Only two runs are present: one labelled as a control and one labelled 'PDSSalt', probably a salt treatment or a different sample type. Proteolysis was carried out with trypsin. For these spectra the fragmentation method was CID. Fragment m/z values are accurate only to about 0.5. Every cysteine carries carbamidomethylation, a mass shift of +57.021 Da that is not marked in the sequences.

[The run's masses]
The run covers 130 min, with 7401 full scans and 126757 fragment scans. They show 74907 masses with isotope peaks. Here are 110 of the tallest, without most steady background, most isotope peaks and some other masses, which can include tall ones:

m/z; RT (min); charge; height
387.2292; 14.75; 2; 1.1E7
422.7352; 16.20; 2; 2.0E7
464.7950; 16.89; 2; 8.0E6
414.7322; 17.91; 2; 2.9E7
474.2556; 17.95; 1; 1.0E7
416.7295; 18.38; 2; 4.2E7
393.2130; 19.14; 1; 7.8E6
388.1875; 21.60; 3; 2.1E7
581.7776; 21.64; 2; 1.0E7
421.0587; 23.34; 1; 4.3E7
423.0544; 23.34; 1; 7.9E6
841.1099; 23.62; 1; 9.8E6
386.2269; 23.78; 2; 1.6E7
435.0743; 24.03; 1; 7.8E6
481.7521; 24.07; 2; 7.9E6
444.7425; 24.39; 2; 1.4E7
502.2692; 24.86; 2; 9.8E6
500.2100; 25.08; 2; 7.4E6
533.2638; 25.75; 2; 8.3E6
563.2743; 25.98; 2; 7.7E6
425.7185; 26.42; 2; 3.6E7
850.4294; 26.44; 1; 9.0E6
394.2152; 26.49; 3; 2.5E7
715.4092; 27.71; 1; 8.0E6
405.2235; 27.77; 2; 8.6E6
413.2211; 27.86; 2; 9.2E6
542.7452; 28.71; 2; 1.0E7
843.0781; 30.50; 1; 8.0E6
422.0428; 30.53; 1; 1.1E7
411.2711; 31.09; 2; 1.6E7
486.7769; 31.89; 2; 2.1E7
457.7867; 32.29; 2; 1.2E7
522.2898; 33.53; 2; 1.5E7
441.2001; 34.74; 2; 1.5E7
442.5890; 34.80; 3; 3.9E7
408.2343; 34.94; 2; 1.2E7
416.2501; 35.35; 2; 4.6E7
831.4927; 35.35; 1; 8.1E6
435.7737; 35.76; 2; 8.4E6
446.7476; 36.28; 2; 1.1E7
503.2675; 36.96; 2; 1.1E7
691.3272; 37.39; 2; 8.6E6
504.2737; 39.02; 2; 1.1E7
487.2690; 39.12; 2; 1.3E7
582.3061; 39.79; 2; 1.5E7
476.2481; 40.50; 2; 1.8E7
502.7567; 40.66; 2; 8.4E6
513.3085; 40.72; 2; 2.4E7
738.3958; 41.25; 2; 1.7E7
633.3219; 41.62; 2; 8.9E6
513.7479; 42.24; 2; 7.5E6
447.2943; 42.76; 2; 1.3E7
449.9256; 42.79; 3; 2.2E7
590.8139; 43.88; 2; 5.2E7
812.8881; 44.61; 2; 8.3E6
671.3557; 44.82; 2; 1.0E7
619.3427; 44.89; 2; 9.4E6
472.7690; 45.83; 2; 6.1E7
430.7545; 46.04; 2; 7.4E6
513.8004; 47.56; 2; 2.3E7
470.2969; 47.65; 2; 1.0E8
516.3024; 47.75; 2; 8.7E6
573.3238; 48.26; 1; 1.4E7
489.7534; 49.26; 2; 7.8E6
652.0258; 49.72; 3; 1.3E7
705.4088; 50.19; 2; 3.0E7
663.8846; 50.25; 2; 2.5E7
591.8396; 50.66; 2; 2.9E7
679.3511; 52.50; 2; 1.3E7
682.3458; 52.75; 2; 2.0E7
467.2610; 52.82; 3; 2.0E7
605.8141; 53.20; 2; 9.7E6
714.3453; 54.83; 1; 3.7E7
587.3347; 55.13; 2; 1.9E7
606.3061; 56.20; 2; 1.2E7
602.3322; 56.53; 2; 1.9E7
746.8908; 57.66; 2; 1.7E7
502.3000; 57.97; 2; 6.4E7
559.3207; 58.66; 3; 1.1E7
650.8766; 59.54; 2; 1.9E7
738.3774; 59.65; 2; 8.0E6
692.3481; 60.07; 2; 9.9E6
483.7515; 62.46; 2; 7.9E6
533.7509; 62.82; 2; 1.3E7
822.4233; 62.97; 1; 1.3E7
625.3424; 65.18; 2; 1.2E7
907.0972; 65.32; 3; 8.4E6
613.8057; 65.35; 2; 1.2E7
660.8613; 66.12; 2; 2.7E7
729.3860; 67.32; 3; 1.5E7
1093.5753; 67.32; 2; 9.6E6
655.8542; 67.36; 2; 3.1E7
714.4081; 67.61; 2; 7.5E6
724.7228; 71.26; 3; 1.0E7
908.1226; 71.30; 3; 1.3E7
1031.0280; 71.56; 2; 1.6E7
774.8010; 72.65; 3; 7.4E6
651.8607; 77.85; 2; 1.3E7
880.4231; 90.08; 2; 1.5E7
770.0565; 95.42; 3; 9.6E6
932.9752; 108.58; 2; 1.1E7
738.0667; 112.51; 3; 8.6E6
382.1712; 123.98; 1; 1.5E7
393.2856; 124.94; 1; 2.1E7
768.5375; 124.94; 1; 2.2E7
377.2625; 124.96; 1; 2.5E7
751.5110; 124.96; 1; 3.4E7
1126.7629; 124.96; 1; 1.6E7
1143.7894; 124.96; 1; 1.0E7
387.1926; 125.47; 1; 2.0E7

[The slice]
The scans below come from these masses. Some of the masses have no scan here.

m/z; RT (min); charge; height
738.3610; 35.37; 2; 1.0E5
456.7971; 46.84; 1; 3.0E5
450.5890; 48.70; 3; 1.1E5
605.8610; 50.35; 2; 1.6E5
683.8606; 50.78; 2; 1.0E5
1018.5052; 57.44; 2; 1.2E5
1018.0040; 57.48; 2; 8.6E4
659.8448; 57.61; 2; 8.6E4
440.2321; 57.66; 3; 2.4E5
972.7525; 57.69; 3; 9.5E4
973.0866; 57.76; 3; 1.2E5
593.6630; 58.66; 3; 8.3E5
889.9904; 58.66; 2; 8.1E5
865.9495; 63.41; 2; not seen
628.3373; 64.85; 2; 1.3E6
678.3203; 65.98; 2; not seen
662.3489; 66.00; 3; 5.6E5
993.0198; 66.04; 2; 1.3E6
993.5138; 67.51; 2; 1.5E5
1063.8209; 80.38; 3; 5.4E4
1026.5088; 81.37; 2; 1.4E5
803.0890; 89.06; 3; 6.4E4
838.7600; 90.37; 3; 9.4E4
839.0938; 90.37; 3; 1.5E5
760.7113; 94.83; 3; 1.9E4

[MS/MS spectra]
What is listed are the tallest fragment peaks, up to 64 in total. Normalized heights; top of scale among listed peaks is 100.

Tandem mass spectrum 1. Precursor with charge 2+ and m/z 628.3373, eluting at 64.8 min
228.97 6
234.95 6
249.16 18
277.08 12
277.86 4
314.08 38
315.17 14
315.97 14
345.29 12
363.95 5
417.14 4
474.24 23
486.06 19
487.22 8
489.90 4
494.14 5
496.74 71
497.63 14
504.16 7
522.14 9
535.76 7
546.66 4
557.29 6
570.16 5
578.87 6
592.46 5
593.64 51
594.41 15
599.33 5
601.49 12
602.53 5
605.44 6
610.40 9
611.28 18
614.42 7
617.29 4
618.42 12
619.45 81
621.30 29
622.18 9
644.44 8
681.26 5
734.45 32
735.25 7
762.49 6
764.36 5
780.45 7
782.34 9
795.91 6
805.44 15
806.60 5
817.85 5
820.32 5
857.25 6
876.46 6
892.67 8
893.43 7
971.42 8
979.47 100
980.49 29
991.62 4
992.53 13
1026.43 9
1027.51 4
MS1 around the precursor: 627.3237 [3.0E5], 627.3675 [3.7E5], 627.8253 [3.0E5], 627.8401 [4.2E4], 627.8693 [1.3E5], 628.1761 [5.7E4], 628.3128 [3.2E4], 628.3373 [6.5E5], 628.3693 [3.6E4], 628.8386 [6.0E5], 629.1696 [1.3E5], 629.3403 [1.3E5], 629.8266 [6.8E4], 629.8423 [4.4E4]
Potential peptides:
* YLSSALFEGLR (99%)
Annotation: a2 = 249.16, b2 = 277.08, y3 = 345.29, y4 = 474.24, b5-18 = 504.16, b5 = 522.14, b6-18 = 617.29, precursor-18^2 = 619.45, y5 = 621.30, y5 iso1 = 622.18, y6 = 734.45, y6 iso1 = 735.25, b7-18 = 764.36, b7 = 782.34, y7 = 805.44, y7 iso1 = 806.60, y9 = 979.47, y9 iso1 = 980.49

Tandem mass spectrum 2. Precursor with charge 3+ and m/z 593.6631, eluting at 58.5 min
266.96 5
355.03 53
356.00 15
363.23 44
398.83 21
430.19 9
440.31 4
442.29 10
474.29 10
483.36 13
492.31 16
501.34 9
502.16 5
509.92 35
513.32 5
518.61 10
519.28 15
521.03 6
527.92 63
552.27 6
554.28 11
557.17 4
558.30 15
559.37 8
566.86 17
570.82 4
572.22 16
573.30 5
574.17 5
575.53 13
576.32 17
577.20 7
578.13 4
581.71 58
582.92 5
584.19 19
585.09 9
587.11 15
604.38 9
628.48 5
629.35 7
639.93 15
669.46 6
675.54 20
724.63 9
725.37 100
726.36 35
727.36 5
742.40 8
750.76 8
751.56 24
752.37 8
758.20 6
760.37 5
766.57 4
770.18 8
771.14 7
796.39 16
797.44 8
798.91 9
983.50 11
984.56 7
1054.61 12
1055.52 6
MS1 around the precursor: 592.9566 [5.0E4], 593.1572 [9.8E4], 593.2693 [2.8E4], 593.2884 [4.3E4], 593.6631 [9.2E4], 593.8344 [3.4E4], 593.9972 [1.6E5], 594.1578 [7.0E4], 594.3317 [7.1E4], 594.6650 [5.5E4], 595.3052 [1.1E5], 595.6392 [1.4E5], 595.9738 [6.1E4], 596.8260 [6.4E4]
Potential peptides:
* ASTAVAAGLGAIAPDAPAVR (99%)
Annotation: y7^2 = 363.23, y8^2 = 398.83, b5 = 430.19, y4 = 442.29, b12-18^2 or b6-18 = 483.36, b12^2 = 492.31, b6 = 501.34, y5 = 513.32, b13^2 = 527.92, b7-18 = 554.28, b7 = 572.22, b7 iso1 = 573.30, b14^2 or y12^2 = 576.32, y13^2 = 604.38, b8 = 629.35, y14^2 = 639.93, b16^2 = 669.46, y15^2 = 675.54, y7 = 725.37, y7 iso1 = 726.36, b9 = 742.40, y17-18^2 = 751.56, y17^2 = 760.37, y8 = 796.39, y8 iso1 = 797.44, b12 = 983.50, b12 iso1 = 984.56, b13 = 1054.61, b13 iso1 = 1055.52

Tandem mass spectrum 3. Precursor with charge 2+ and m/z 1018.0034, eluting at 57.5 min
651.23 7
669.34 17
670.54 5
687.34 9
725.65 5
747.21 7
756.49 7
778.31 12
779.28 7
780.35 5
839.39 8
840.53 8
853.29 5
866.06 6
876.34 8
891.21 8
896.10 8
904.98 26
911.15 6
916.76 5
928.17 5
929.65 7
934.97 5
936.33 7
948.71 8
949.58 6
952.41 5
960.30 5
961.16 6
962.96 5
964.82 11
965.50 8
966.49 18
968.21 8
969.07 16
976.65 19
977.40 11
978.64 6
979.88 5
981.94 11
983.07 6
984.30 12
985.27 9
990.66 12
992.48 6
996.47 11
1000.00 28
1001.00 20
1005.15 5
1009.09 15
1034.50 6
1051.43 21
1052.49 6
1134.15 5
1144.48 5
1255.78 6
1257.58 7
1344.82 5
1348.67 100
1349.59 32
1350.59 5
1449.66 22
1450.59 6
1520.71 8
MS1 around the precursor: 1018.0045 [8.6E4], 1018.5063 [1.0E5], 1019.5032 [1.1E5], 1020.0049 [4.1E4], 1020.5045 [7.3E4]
Potential peptides:
* LIGSGSATPSLCISNDDLSK (99%)
Annotation: b8-18 = 669.34, b8-18 iso1 = 670.54, b8 = 687.34, a9 = 756.49, y7 = 778.31, y7 iso1 = 779.28, y17^2 = 876.34, y18^2 = 904.98, b11-18 = 966.49, precursor-18^2 = 1009.09, y9-17 = 1034.50, y9 = 1051.43, y9 iso1 = 1052.49, b12 = 1144.48, b13 = 1257.58, y12 = 1348.67, y12 iso1 = 1349.59, y13 = 1449.66, y13 iso1 = 1450.59, y14 = 1520.71

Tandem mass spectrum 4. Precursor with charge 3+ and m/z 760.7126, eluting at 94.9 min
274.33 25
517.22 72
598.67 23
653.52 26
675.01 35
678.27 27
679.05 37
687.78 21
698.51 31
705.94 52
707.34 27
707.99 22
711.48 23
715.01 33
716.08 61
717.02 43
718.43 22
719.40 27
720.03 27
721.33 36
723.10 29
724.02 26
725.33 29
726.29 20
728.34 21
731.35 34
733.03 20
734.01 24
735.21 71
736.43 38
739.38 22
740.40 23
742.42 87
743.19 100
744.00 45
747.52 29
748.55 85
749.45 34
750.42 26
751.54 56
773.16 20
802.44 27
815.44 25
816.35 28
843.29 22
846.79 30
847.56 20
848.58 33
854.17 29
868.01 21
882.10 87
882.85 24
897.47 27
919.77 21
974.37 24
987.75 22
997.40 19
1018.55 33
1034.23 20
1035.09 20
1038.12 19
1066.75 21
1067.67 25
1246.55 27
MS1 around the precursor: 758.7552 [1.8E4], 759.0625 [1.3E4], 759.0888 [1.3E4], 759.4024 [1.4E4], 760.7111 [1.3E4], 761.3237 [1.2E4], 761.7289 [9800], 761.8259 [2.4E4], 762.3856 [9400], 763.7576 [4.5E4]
Potential peptides:
* VLGFTTPDEVDAWLFANPMR with an M+1 precursor (60%)
Annotation: y4 = 517.22, b13-18^2 = 707.34, y12^2 = 725.33, y6 = 735.21, b15^2 = 846.79, y7 = 848.58, b16^2 = 882.10, b18^2 = 987.75, y18^2 or y8 = 1034.23

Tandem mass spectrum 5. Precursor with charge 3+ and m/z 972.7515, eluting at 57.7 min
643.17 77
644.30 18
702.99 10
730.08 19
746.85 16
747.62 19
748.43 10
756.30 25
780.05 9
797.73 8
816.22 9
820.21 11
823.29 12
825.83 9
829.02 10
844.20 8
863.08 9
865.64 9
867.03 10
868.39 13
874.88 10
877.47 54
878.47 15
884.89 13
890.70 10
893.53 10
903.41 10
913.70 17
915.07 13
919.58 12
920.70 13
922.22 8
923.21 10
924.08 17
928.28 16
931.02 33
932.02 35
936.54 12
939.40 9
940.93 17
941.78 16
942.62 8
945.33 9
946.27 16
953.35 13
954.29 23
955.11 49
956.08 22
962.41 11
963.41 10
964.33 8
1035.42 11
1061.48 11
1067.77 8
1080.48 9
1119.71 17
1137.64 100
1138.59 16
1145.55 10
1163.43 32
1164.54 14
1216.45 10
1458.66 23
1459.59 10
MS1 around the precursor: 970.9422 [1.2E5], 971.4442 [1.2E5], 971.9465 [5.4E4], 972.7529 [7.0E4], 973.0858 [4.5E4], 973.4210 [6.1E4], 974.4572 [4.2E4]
Potential peptides:
* MEAVGSSGGSTAQPVVIEDCGQLPDDHC (90%)
Annotation: y5 = 643.17, y5 iso1 = 644.30, b16^2 or y12^2 = 730.08, y6 = 756.30, y14^2 = 829.02, y15^2 = 877.47, b12 = 1035.42, b23^2 = 1137.64, b13 = 1163.43, b13 iso1 = 1164.54, y10 = 1216.45, b16 = 1458.66, b16 iso1 = 1459.59

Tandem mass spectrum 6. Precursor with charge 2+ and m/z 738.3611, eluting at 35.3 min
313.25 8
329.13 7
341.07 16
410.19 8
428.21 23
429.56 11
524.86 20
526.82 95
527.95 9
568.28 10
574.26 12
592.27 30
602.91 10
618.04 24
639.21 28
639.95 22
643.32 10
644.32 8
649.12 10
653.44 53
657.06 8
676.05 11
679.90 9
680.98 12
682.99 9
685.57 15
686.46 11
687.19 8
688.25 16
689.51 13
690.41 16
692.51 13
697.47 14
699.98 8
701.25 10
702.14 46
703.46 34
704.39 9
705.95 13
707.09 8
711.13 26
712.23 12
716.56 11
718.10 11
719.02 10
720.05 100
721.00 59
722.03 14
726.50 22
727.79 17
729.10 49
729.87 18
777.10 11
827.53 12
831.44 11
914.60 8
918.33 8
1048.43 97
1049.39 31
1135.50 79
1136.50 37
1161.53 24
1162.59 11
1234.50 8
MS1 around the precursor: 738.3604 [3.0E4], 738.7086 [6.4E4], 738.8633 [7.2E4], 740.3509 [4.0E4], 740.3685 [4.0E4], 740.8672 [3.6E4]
Potential peptides:
* AVAVSPDGSLCASGGK (99%)
Annotation: a4 = 313.25, b4 = 341.07, b5-18 = 410.19, b5 = 428.21, y11^2 = 524.86, y12^2 = 568.28, y14^2 = 653.44, b8 = 697.47, precursor-18^2 = 729.10, y11 = 1048.43, y11 iso1 = 1049.39, y12 = 1135.50, y12 iso1 = 1136.50, y13 = 1234.50

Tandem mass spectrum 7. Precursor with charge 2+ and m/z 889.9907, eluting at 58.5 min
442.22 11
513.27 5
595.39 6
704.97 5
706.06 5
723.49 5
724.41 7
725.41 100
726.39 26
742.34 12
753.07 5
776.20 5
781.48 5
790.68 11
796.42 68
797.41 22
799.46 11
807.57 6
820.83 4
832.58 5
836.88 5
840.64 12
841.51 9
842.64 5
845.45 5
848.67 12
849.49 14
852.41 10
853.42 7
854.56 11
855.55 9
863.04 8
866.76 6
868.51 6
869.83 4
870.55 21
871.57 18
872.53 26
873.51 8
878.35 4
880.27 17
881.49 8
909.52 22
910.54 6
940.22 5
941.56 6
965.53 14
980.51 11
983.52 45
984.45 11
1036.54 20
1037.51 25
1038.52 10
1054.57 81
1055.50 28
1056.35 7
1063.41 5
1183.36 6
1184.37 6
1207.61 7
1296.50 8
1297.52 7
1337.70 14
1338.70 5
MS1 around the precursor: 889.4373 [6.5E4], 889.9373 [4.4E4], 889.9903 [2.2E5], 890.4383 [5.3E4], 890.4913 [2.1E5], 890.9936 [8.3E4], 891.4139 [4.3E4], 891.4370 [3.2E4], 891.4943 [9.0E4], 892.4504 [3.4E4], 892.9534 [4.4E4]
The same neutral mass as scan 2, at another charge and at about the same time. Recurring here: scan 2's b9, b12, b13, y4, y5, y7 and y8.
Potential peptides:
* ASTAVAAGLGAIAPDAPAVR (90%)
Annotation: y4 = 442.22, y5 = 513.27, b9-18 = 724.41, y7 = 725.41, y7 iso1 = 726.39, b9 = 742.34, b10-18 = 781.48, y8 = 796.42, y8 iso1 = 797.41, b10 = 799.46, b11-18 = 852.41, b11-18 iso1 = 853.42, y19^2 = 854.56, b11 = 870.55, y9 = 909.52, y9 iso1 = 910.54, b12-18 = 965.53, y10 = 980.51, b12 = 983.52, b12 iso1 = 984.45, b13-18 = 1036.54, y11 = 1037.51, y11 iso1 = 1038.52, b13 = 1054.57, b13 iso1 = 1055.50, y13 = 1207.61, b16 = 1337.70, b16 iso1 = 1338.70

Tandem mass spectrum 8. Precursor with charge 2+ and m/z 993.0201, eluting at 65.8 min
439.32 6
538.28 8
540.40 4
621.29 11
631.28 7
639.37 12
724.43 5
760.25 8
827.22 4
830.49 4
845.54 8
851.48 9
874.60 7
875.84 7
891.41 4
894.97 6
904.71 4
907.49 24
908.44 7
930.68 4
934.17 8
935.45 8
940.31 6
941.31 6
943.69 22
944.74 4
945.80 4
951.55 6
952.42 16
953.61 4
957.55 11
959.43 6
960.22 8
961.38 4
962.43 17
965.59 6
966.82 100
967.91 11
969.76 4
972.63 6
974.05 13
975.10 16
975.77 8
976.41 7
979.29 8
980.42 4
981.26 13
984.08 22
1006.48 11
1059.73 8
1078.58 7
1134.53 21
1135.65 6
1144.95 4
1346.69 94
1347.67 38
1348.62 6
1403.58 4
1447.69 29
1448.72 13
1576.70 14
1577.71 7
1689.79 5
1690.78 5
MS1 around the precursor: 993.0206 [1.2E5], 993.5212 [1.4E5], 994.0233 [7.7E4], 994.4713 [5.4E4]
Potential peptides:
* VPVLETPDGAVFESNAIAR (99%)
Annotation: b5 = 538.28, b6-18 = 621.29, y6 = 631.28, b6 = 639.37, y14^2 = 724.43, y7 = 760.25, y16^2 = 845.54, b8 = 851.48, b9-17 = 891.41, y17^2 = 894.97, y8 = 907.49, b9 = 908.44, y18^2 = 943.69, a10 = 951.55, b10-17 = 962.43, precursor-18^2 = 984.08, y9 = 1006.48, b11 = 1078.58, y11 = 1134.53, y11 iso1 = 1135.65, y13 = 1346.69, y13 iso1 = 1347.67, y14 = 1447.69, y14 iso1 = 1448.72, y15 = 1576.70, y15 iso1 = 1577.71, y16 = 1689.79, y16 iso1 = 1690.78

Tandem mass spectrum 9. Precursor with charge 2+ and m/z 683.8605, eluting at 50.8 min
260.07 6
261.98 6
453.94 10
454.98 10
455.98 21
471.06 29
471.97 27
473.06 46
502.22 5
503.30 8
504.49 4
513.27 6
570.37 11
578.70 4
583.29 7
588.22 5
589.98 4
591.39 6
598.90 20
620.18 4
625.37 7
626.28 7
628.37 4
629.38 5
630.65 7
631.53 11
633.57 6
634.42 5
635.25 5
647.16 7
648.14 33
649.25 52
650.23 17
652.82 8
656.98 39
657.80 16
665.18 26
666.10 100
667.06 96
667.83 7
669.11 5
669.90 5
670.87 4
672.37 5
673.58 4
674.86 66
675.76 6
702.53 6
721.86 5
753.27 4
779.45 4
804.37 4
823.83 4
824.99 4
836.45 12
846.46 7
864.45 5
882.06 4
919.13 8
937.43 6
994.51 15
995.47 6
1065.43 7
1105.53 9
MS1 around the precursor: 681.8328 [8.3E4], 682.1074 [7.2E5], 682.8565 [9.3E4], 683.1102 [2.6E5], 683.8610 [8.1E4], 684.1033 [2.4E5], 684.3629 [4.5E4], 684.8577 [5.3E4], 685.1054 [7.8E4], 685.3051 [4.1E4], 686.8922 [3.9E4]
Potential peptides:
* VAMAGTGLYQLSR (99%)
Annotation: y2 = 261.98, y4 = 503.30, b6-18 = 513.27, b7-18 = 570.37, b7 = 588.22, y11^2 = 598.90, precursor-18^2 = 674.86, y6 = 779.45, y7 = 836.45, b9-18 = 846.46, b9 = 864.45, y8 = 937.43, y9 = 994.51, y9 iso1 = 995.47, b11 = 1105.53

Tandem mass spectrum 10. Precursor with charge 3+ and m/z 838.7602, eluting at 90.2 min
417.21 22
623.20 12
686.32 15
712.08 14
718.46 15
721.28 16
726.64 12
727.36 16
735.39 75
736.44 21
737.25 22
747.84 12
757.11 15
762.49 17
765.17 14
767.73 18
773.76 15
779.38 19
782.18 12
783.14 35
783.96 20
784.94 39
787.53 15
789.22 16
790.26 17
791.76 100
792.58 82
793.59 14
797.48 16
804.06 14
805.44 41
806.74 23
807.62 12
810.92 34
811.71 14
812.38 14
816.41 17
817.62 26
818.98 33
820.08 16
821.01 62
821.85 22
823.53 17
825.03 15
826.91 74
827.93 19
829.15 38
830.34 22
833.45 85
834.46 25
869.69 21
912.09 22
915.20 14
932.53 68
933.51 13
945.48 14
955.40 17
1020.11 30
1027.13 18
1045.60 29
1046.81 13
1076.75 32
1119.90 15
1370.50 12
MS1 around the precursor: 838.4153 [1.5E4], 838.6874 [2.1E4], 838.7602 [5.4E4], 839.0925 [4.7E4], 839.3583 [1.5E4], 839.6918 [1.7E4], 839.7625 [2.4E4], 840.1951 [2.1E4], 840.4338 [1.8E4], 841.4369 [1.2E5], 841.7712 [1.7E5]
Potential peptides:
* GFSGNLYHDYTDVLVPLFLSTR (99%)
Annotation: y7^2 = 417.21, y5 = 623.20, y6-18 = 718.46, b7-18 = 721.28, b13^2 = 735.39, y13^2 = 762.49, b14^2 = 791.76, y7-17 = 816.41, y7 = 833.45, y7 iso1 = 834.46, y8 = 932.53, y8 iso1 = 933.51, b18^2 = 1020.11, y9 = 1045.60, b19^2 = 1076.75, b20^2 = 1119.90, b12 = 1370.50

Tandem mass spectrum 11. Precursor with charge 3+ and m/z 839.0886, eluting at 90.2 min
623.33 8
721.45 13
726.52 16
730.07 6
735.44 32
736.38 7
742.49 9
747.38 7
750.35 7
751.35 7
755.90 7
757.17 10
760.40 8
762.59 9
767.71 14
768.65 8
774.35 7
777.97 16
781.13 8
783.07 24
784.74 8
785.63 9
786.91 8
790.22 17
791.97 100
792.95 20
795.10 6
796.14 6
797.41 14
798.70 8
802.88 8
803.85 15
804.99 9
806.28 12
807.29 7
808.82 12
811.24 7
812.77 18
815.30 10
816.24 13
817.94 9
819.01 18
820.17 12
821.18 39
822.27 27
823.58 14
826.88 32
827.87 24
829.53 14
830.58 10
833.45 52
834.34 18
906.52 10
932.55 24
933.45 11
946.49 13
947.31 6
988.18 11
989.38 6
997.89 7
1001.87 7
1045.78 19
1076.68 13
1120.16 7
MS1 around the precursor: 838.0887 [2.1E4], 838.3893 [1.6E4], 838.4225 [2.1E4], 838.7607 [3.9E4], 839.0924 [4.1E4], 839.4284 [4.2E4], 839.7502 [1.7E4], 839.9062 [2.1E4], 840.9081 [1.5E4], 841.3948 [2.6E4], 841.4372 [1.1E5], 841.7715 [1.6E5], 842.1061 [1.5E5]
Potential peptides:
* GFSGN(deam)LYHDYTDVLVPLFLSTR (30%)
* GFSGNLYHDYTDVLVPLFLSTR with an M+1 precursor (30%)
The extra dalton could be deamidation or an isotope peak.
Annotation (first sequence): y5 = 623.33, y13^2 = 762.59, y7 = 833.45, y7 iso1 = 834.34, y8 = 932.55, y8 iso1 = 933.45, y9 = 1045.78

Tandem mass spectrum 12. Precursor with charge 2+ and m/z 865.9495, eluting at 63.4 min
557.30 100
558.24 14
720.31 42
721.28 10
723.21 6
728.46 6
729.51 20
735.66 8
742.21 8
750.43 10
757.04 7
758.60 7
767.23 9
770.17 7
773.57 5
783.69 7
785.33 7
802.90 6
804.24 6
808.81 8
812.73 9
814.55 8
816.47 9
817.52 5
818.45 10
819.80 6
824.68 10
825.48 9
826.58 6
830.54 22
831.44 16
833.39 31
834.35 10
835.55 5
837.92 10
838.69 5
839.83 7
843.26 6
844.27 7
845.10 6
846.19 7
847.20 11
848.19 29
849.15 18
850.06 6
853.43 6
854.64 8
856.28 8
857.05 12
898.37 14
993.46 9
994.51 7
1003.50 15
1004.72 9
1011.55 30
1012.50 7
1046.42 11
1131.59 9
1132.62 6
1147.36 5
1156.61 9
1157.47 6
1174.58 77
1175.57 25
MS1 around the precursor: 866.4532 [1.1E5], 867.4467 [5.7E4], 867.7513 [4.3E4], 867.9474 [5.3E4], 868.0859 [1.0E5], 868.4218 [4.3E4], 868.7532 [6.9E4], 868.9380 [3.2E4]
Potential peptides:
* EEEVLQGIIYPPTSR (90%)
Annotation: y5 = 557.30, y5 iso1 = 558.24, y6 = 720.31, y6 iso1 = 721.28, b7-18 = 767.23, b7 = 785.33, y7 = 833.39, y7 iso1 = 834.35, precursor-18^2 = 857.05, b8 = 898.37, b9-18 = 993.46, y9 = 1003.50, b9 = 1011.55, b9 iso1 = 1012.50, y10 = 1131.59, y10 iso1 = 1132.62, b10-18 = 1156.61, b10 = 1174.58, b10 iso1 = 1175.57

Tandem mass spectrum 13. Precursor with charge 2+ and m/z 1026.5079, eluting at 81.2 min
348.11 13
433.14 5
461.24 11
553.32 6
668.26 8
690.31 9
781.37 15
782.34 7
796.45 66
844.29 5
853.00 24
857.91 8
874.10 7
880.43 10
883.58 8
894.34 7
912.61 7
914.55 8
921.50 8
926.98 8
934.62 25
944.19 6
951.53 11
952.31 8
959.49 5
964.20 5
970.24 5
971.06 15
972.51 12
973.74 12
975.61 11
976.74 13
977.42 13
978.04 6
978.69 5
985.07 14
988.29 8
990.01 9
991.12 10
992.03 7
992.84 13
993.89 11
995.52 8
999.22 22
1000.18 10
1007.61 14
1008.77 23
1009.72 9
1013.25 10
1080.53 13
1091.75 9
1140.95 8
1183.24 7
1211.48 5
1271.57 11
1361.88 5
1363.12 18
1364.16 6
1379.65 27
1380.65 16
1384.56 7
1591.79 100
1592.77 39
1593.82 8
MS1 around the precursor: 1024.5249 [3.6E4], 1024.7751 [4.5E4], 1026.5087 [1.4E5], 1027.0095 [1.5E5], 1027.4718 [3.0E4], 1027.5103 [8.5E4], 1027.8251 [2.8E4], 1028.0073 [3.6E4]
Potential peptides:
* IAYLPDPAMEAVLDQYSR (99%)
Annotation: b3 = 348.11, a4 = 433.14, b4 = 461.24, y4 = 553.32, y5 = 668.26, y12^2 = 690.31, y6 = 781.37, y6 iso1 = 782.34, y14^2 = 796.45, y15^2 = 853.00, y7 = 880.43, y16^2 = 934.62, y8 = 951.53, y17^2 = 970.24, b9 = 972.51, y9 = 1080.53, y10 = 1211.48, b12 = 1271.57, y12 = 1379.65, y12 iso1 = 1380.65, y14 = 1591.79, y14 iso1 = 1592.77

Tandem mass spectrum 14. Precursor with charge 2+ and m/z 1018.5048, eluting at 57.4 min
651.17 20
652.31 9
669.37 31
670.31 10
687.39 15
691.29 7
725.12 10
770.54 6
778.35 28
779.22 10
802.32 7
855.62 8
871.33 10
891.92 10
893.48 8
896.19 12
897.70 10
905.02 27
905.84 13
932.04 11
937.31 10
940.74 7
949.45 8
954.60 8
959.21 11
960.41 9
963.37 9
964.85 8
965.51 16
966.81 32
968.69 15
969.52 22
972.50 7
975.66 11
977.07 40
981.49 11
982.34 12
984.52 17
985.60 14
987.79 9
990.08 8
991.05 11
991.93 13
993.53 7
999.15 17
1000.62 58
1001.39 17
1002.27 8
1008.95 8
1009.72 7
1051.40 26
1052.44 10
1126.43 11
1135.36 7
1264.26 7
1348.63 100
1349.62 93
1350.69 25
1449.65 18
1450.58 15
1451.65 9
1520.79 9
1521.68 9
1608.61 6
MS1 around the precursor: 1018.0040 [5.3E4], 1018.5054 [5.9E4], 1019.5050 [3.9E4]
Potential peptides:
* LIGSGSATPSLCISNDDLSK with an M+1 precursor (90%)
Annotation: b8-18 = 669.37, b8-18 iso1 = 670.31, b8 = 687.39, y6 = 691.29, y7 = 778.35, y7 iso1 = 779.22, b10 = 871.33, y18^2 = 905.02, b11 = 984.52, precursor-18^2 = 1008.95, y9 = 1051.40, y9 iso1 = 1052.44, y12 = 1348.63, y12 iso1 = 1349.62, y13 = 1449.65, y13 iso1 = 1450.58, y14 = 1520.79, y14 iso1 = 1521.68

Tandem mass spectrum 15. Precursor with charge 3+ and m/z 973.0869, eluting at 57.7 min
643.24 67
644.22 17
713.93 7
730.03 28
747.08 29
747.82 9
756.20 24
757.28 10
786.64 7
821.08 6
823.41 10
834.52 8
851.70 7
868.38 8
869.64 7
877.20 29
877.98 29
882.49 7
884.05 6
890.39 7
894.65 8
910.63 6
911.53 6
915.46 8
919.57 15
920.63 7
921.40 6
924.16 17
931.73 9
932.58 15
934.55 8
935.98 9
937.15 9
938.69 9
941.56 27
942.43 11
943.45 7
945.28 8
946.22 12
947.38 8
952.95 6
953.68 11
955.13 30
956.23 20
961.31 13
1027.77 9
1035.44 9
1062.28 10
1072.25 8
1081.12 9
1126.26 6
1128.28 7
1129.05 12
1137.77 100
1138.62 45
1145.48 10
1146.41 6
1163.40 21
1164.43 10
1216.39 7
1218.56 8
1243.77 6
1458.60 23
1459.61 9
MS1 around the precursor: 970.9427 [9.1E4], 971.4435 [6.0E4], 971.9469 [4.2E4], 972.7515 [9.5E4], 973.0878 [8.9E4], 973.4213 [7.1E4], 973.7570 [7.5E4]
Potential peptides:
* MEAVGSSGGSTAQPVVIEDCGQLPDDHC with an M+1 precursor (90%)
Annotation: y5 = 643.24, b16^2 or y12^2 = 730.03, y6 = 756.20, y6 iso1 = 757.28, b17^2 = 786.64, y16^2 or y8 = 941.56, y18^2 = 1027.77, b12 = 1035.44, b22^2 = 1081.12, b23^2 = 1137.77, b13-18 = 1145.48, b13 = 1163.40, b13 iso1 = 1164.43, y10 = 1216.39, y12 or b16 = 1458.60

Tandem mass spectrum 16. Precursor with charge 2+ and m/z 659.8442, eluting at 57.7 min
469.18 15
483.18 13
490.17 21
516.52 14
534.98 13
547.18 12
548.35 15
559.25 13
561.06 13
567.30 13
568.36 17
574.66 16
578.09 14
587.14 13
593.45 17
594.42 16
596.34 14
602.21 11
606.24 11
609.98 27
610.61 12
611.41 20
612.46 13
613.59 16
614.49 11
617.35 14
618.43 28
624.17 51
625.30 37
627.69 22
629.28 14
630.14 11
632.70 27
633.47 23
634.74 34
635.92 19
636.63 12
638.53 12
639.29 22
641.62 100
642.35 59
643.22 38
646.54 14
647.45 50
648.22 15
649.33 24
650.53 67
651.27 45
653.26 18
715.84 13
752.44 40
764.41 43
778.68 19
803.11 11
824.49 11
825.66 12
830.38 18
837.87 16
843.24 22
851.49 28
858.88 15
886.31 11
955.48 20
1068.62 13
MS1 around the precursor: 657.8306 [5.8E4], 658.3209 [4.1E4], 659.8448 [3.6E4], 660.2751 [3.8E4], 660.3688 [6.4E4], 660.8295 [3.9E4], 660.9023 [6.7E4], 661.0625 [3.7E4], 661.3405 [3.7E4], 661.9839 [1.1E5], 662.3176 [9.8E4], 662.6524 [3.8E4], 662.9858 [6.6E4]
Potential peptides:
* SYLMDLIHAQK (90%)
Annotation: y4 = 483.18, y9^2 = 534.98, y5 = 596.34, precursor-18^2 = 650.53, y7 = 824.49, y8 or b8-18 = 955.48, y9 = 1068.62

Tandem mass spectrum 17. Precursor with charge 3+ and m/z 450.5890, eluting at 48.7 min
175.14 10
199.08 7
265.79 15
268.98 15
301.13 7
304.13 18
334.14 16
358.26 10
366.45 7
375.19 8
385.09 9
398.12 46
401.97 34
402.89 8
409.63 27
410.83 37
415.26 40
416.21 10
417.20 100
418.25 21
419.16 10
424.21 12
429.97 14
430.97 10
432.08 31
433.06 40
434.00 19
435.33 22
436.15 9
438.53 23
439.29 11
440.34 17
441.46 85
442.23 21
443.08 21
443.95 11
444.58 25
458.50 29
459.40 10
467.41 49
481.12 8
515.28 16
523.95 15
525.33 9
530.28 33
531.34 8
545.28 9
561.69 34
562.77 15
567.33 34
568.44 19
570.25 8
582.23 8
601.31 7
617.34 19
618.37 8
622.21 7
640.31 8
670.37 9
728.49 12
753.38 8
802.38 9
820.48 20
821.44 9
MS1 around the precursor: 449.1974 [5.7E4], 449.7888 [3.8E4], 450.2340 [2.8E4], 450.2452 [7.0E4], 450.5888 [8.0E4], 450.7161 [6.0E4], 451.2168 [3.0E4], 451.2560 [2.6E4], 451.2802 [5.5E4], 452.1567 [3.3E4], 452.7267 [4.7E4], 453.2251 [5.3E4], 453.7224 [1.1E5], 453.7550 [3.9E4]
Potential peptides:
* ELHALANALIER (90%)
Annotation: y1 = 175.14, y4^2 = 265.79, y5^2 = 301.13, y2 = 304.13, y6^2 = 358.26, b7^2 = 375.19, b8^2 = 410.83, y3 = 417.20, y3 iso1 = 418.25, b9^2 = 467.41, b10^2 = 523.95, y4 = 530.28, y4 iso1 = 531.34, y5 = 601.31, b8 = 820.48, b8 iso1 = 821.44

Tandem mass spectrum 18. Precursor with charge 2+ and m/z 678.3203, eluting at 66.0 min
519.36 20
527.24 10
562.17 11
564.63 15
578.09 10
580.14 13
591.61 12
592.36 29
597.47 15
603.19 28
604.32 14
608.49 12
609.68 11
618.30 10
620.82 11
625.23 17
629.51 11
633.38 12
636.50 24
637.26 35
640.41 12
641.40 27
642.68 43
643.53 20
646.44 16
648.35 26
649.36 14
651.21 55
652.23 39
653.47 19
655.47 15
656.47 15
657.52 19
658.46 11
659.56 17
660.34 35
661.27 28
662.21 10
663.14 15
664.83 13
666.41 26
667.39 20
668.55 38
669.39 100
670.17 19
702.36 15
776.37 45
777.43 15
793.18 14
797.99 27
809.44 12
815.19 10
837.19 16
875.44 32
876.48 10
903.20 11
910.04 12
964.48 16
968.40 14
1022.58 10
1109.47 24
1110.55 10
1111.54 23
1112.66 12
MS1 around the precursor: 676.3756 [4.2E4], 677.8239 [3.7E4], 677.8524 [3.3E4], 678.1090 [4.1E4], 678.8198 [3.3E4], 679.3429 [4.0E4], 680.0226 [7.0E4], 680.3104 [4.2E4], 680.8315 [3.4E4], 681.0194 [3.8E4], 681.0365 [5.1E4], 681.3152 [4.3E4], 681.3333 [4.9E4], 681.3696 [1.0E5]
Potential peptides:
* MDSFVQEMLQK (99%)
Annotation: y4 = 519.36, b5-18 = 562.17, b5 = 580.14, y5 = 648.35, y5 iso1 = 649.36, precursor-18^2 = 669.39, y6 = 776.37, y6 iso1 = 777.43, y7 = 875.44, y7 iso1 = 876.48, b8 = 968.40, y8 = 1022.58, y9 = 1109.47, y9 iso1 = 1110.55

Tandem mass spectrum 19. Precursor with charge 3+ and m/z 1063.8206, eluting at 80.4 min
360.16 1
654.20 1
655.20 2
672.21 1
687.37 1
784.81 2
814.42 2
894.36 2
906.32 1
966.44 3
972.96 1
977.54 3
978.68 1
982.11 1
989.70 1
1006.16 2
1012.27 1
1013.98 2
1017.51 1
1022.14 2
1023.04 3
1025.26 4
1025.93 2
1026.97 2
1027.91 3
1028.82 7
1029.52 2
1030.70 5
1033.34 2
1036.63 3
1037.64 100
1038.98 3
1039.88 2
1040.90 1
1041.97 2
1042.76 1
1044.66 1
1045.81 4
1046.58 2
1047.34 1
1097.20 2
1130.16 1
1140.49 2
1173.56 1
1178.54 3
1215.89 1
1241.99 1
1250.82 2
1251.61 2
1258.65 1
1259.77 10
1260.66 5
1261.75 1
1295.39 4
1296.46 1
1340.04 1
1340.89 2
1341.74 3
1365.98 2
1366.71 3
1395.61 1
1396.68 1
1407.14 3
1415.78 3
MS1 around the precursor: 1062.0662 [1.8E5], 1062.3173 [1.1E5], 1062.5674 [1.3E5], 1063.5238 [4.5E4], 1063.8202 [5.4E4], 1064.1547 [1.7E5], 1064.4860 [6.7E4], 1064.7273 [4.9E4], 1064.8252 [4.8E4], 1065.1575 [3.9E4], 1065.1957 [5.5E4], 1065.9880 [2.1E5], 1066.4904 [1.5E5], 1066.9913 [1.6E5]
Potential peptides:
* SGGDGNLAPFDVQTADGFDNAYYQNLVGQR (90%)
Annotation: y17^2 = 966.44, y8 = 977.54, y8 iso1 = 978.68, y18^2 = 1030.70, y9 = 1140.49, y22-18^2 = 1250.82, y22^2 = 1259.77, y23^2 = 1295.39, b14-18 = 1341.74, b27^2 = 1415.78

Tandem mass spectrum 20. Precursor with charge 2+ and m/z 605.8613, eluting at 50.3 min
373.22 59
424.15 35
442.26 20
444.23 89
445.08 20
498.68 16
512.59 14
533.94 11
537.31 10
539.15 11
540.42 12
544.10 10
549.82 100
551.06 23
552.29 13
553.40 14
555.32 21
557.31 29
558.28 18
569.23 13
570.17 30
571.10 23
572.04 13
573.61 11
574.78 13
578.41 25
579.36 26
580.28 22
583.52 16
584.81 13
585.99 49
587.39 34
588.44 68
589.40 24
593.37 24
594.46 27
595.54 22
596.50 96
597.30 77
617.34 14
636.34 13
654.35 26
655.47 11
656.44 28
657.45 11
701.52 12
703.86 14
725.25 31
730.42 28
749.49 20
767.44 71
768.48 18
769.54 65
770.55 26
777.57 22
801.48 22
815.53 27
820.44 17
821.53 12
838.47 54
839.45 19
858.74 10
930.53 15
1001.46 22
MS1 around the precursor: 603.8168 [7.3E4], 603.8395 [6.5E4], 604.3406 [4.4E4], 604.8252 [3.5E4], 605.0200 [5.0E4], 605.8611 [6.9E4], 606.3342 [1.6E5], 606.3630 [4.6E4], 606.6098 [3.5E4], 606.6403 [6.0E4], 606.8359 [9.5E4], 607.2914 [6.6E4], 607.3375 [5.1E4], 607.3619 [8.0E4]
Potential peptides:
* SGPTVLVLAPTR (99%)
Annotation: y3 = 373.22, b5-18 = 424.15, b5 = 442.26, y4 = 444.23, y4 iso1 = 445.08, y10^2 = 533.94, b6-18 = 537.31, b6 = 555.32, y5 = 557.31, precursor-18^2 = 596.50, b7-18 = 636.34, b7 = 654.35, b7 iso1 = 655.47, y6 = 656.44, y6 iso1 = 657.45, b8 = 767.44, b8 iso1 = 768.48, y7 = 769.54, y7 iso1 = 770.55, b9-18 = 820.44, b9 = 838.47, b9 iso1 = 839.45

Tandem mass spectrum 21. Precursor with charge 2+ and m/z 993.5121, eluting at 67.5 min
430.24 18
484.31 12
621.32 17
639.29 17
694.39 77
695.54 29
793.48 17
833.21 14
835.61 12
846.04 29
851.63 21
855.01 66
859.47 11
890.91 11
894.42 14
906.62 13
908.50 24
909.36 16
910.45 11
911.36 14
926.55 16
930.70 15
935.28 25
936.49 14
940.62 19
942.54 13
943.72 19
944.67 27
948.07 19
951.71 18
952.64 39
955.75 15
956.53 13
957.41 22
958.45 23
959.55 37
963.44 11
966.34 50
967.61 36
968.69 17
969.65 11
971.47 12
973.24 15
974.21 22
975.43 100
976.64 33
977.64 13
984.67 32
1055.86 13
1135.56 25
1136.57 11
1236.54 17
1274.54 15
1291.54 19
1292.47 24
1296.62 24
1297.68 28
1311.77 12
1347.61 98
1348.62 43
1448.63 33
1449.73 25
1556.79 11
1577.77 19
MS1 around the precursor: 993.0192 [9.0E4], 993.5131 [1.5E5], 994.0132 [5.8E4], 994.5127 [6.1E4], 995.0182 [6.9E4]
Potential peptides:
* VPVLETPDGAVFESN(deam)AIAR (75%)
Annotation: y4 = 430.24, b6-18 = 621.32, b6 = 639.29, y16^2 = 846.04, b9 or y8 = 908.50, precursor-18^2 = 984.67, y11 = 1135.56, y11 iso1 = 1136.57, y13 = 1347.61, y13 iso1 = 1348.62, y14 = 1448.63, y14 iso1 = 1449.73, b15 = 1556.79, y15 = 1577.77

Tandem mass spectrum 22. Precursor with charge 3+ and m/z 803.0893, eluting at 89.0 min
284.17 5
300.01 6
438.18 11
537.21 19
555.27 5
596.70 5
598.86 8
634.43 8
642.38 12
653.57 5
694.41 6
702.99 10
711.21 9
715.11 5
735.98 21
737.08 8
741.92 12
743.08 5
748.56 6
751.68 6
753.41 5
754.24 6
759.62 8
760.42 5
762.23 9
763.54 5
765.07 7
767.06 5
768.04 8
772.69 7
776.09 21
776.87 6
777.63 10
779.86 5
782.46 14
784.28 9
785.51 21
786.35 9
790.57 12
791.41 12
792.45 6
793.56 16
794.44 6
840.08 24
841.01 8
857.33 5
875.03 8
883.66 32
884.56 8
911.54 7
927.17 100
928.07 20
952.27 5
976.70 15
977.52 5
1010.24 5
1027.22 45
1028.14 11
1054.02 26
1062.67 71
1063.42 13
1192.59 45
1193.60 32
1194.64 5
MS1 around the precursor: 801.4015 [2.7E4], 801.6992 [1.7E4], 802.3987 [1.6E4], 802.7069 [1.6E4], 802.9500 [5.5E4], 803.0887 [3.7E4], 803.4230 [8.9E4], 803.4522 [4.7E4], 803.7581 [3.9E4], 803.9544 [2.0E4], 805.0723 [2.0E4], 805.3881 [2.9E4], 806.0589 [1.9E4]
Potential peptides:
* (ac)-AAVATVSSAGGILAMLHEPAEELK (90%)
Annotation: b3 = 284.17, b5-18 = 438.18, b6-18 = 537.21, b6 = 555.27, y10^2 = 598.86, y11^2 = 634.43, b7 = 642.38, y22^3 = 741.92, y14^2 = 776.09, b9-18 = 782.46, y16^2 = 840.08, b10 = 857.33, y17^2 = 883.66, y18^2 = 927.17, y19^2 = 976.70, b21^2 = 1010.24, y20^2 = 1027.22, y21^2 = 1062.67

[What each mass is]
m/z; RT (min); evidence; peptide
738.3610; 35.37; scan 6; AVAVSPDGSLCASGGK
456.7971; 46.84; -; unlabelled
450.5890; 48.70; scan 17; ELHALANALIER
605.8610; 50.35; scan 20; SGPTVLVLAPTR
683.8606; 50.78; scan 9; VAMAGTGLYQLSR
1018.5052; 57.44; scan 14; LIGSGSATPSLCISNDDLSK with an M+1 precursor
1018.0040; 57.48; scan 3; LIGSGSATPSLCISNDDLSK
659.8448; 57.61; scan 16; SYLMDLIHAQK
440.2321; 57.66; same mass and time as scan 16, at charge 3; SYLMDLIHAQK
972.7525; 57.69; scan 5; MEAVGSSGGSTAQPVVIEDCGQLPDDHC
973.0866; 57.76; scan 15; MEAVGSSGGSTAQPVVIEDCGQLPDDHC with an M+1 precursor
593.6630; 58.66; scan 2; ASTAVAAGLGAIAPDAPAVR
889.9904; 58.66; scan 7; ASTAVAAGLGAIAPDAPAVR
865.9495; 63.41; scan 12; EEEVLQGIIYPPTSR
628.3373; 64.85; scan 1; YLSSALFEGLR
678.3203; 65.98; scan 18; MDSFVQEMLQK
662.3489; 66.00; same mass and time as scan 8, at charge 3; VPVLETPDGAVFESNAIAR
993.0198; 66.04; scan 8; VPVLETPDGAVFESNAIAR
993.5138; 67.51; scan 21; VPVLETPDGAVFESN(deam)AIAR (uncertain)
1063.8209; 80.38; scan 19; SGGDGNLAPFDVQTADGFDNAYYQNLVGQR
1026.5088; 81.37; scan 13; IAYLPDPAMEAVLDQYSR
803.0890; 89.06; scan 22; (ac)-AAVATVSSAGGILAMLHEPAEELK
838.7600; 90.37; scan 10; GFSGNLYHDYTDVLVPLFLSTR
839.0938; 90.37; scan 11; GFSGN(deam)LYHDYTDVLVPLFLSTR (only a guess)
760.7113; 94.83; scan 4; VLGFTTPDEVDAWLFANPMR with an M+1 precursor (uncertain)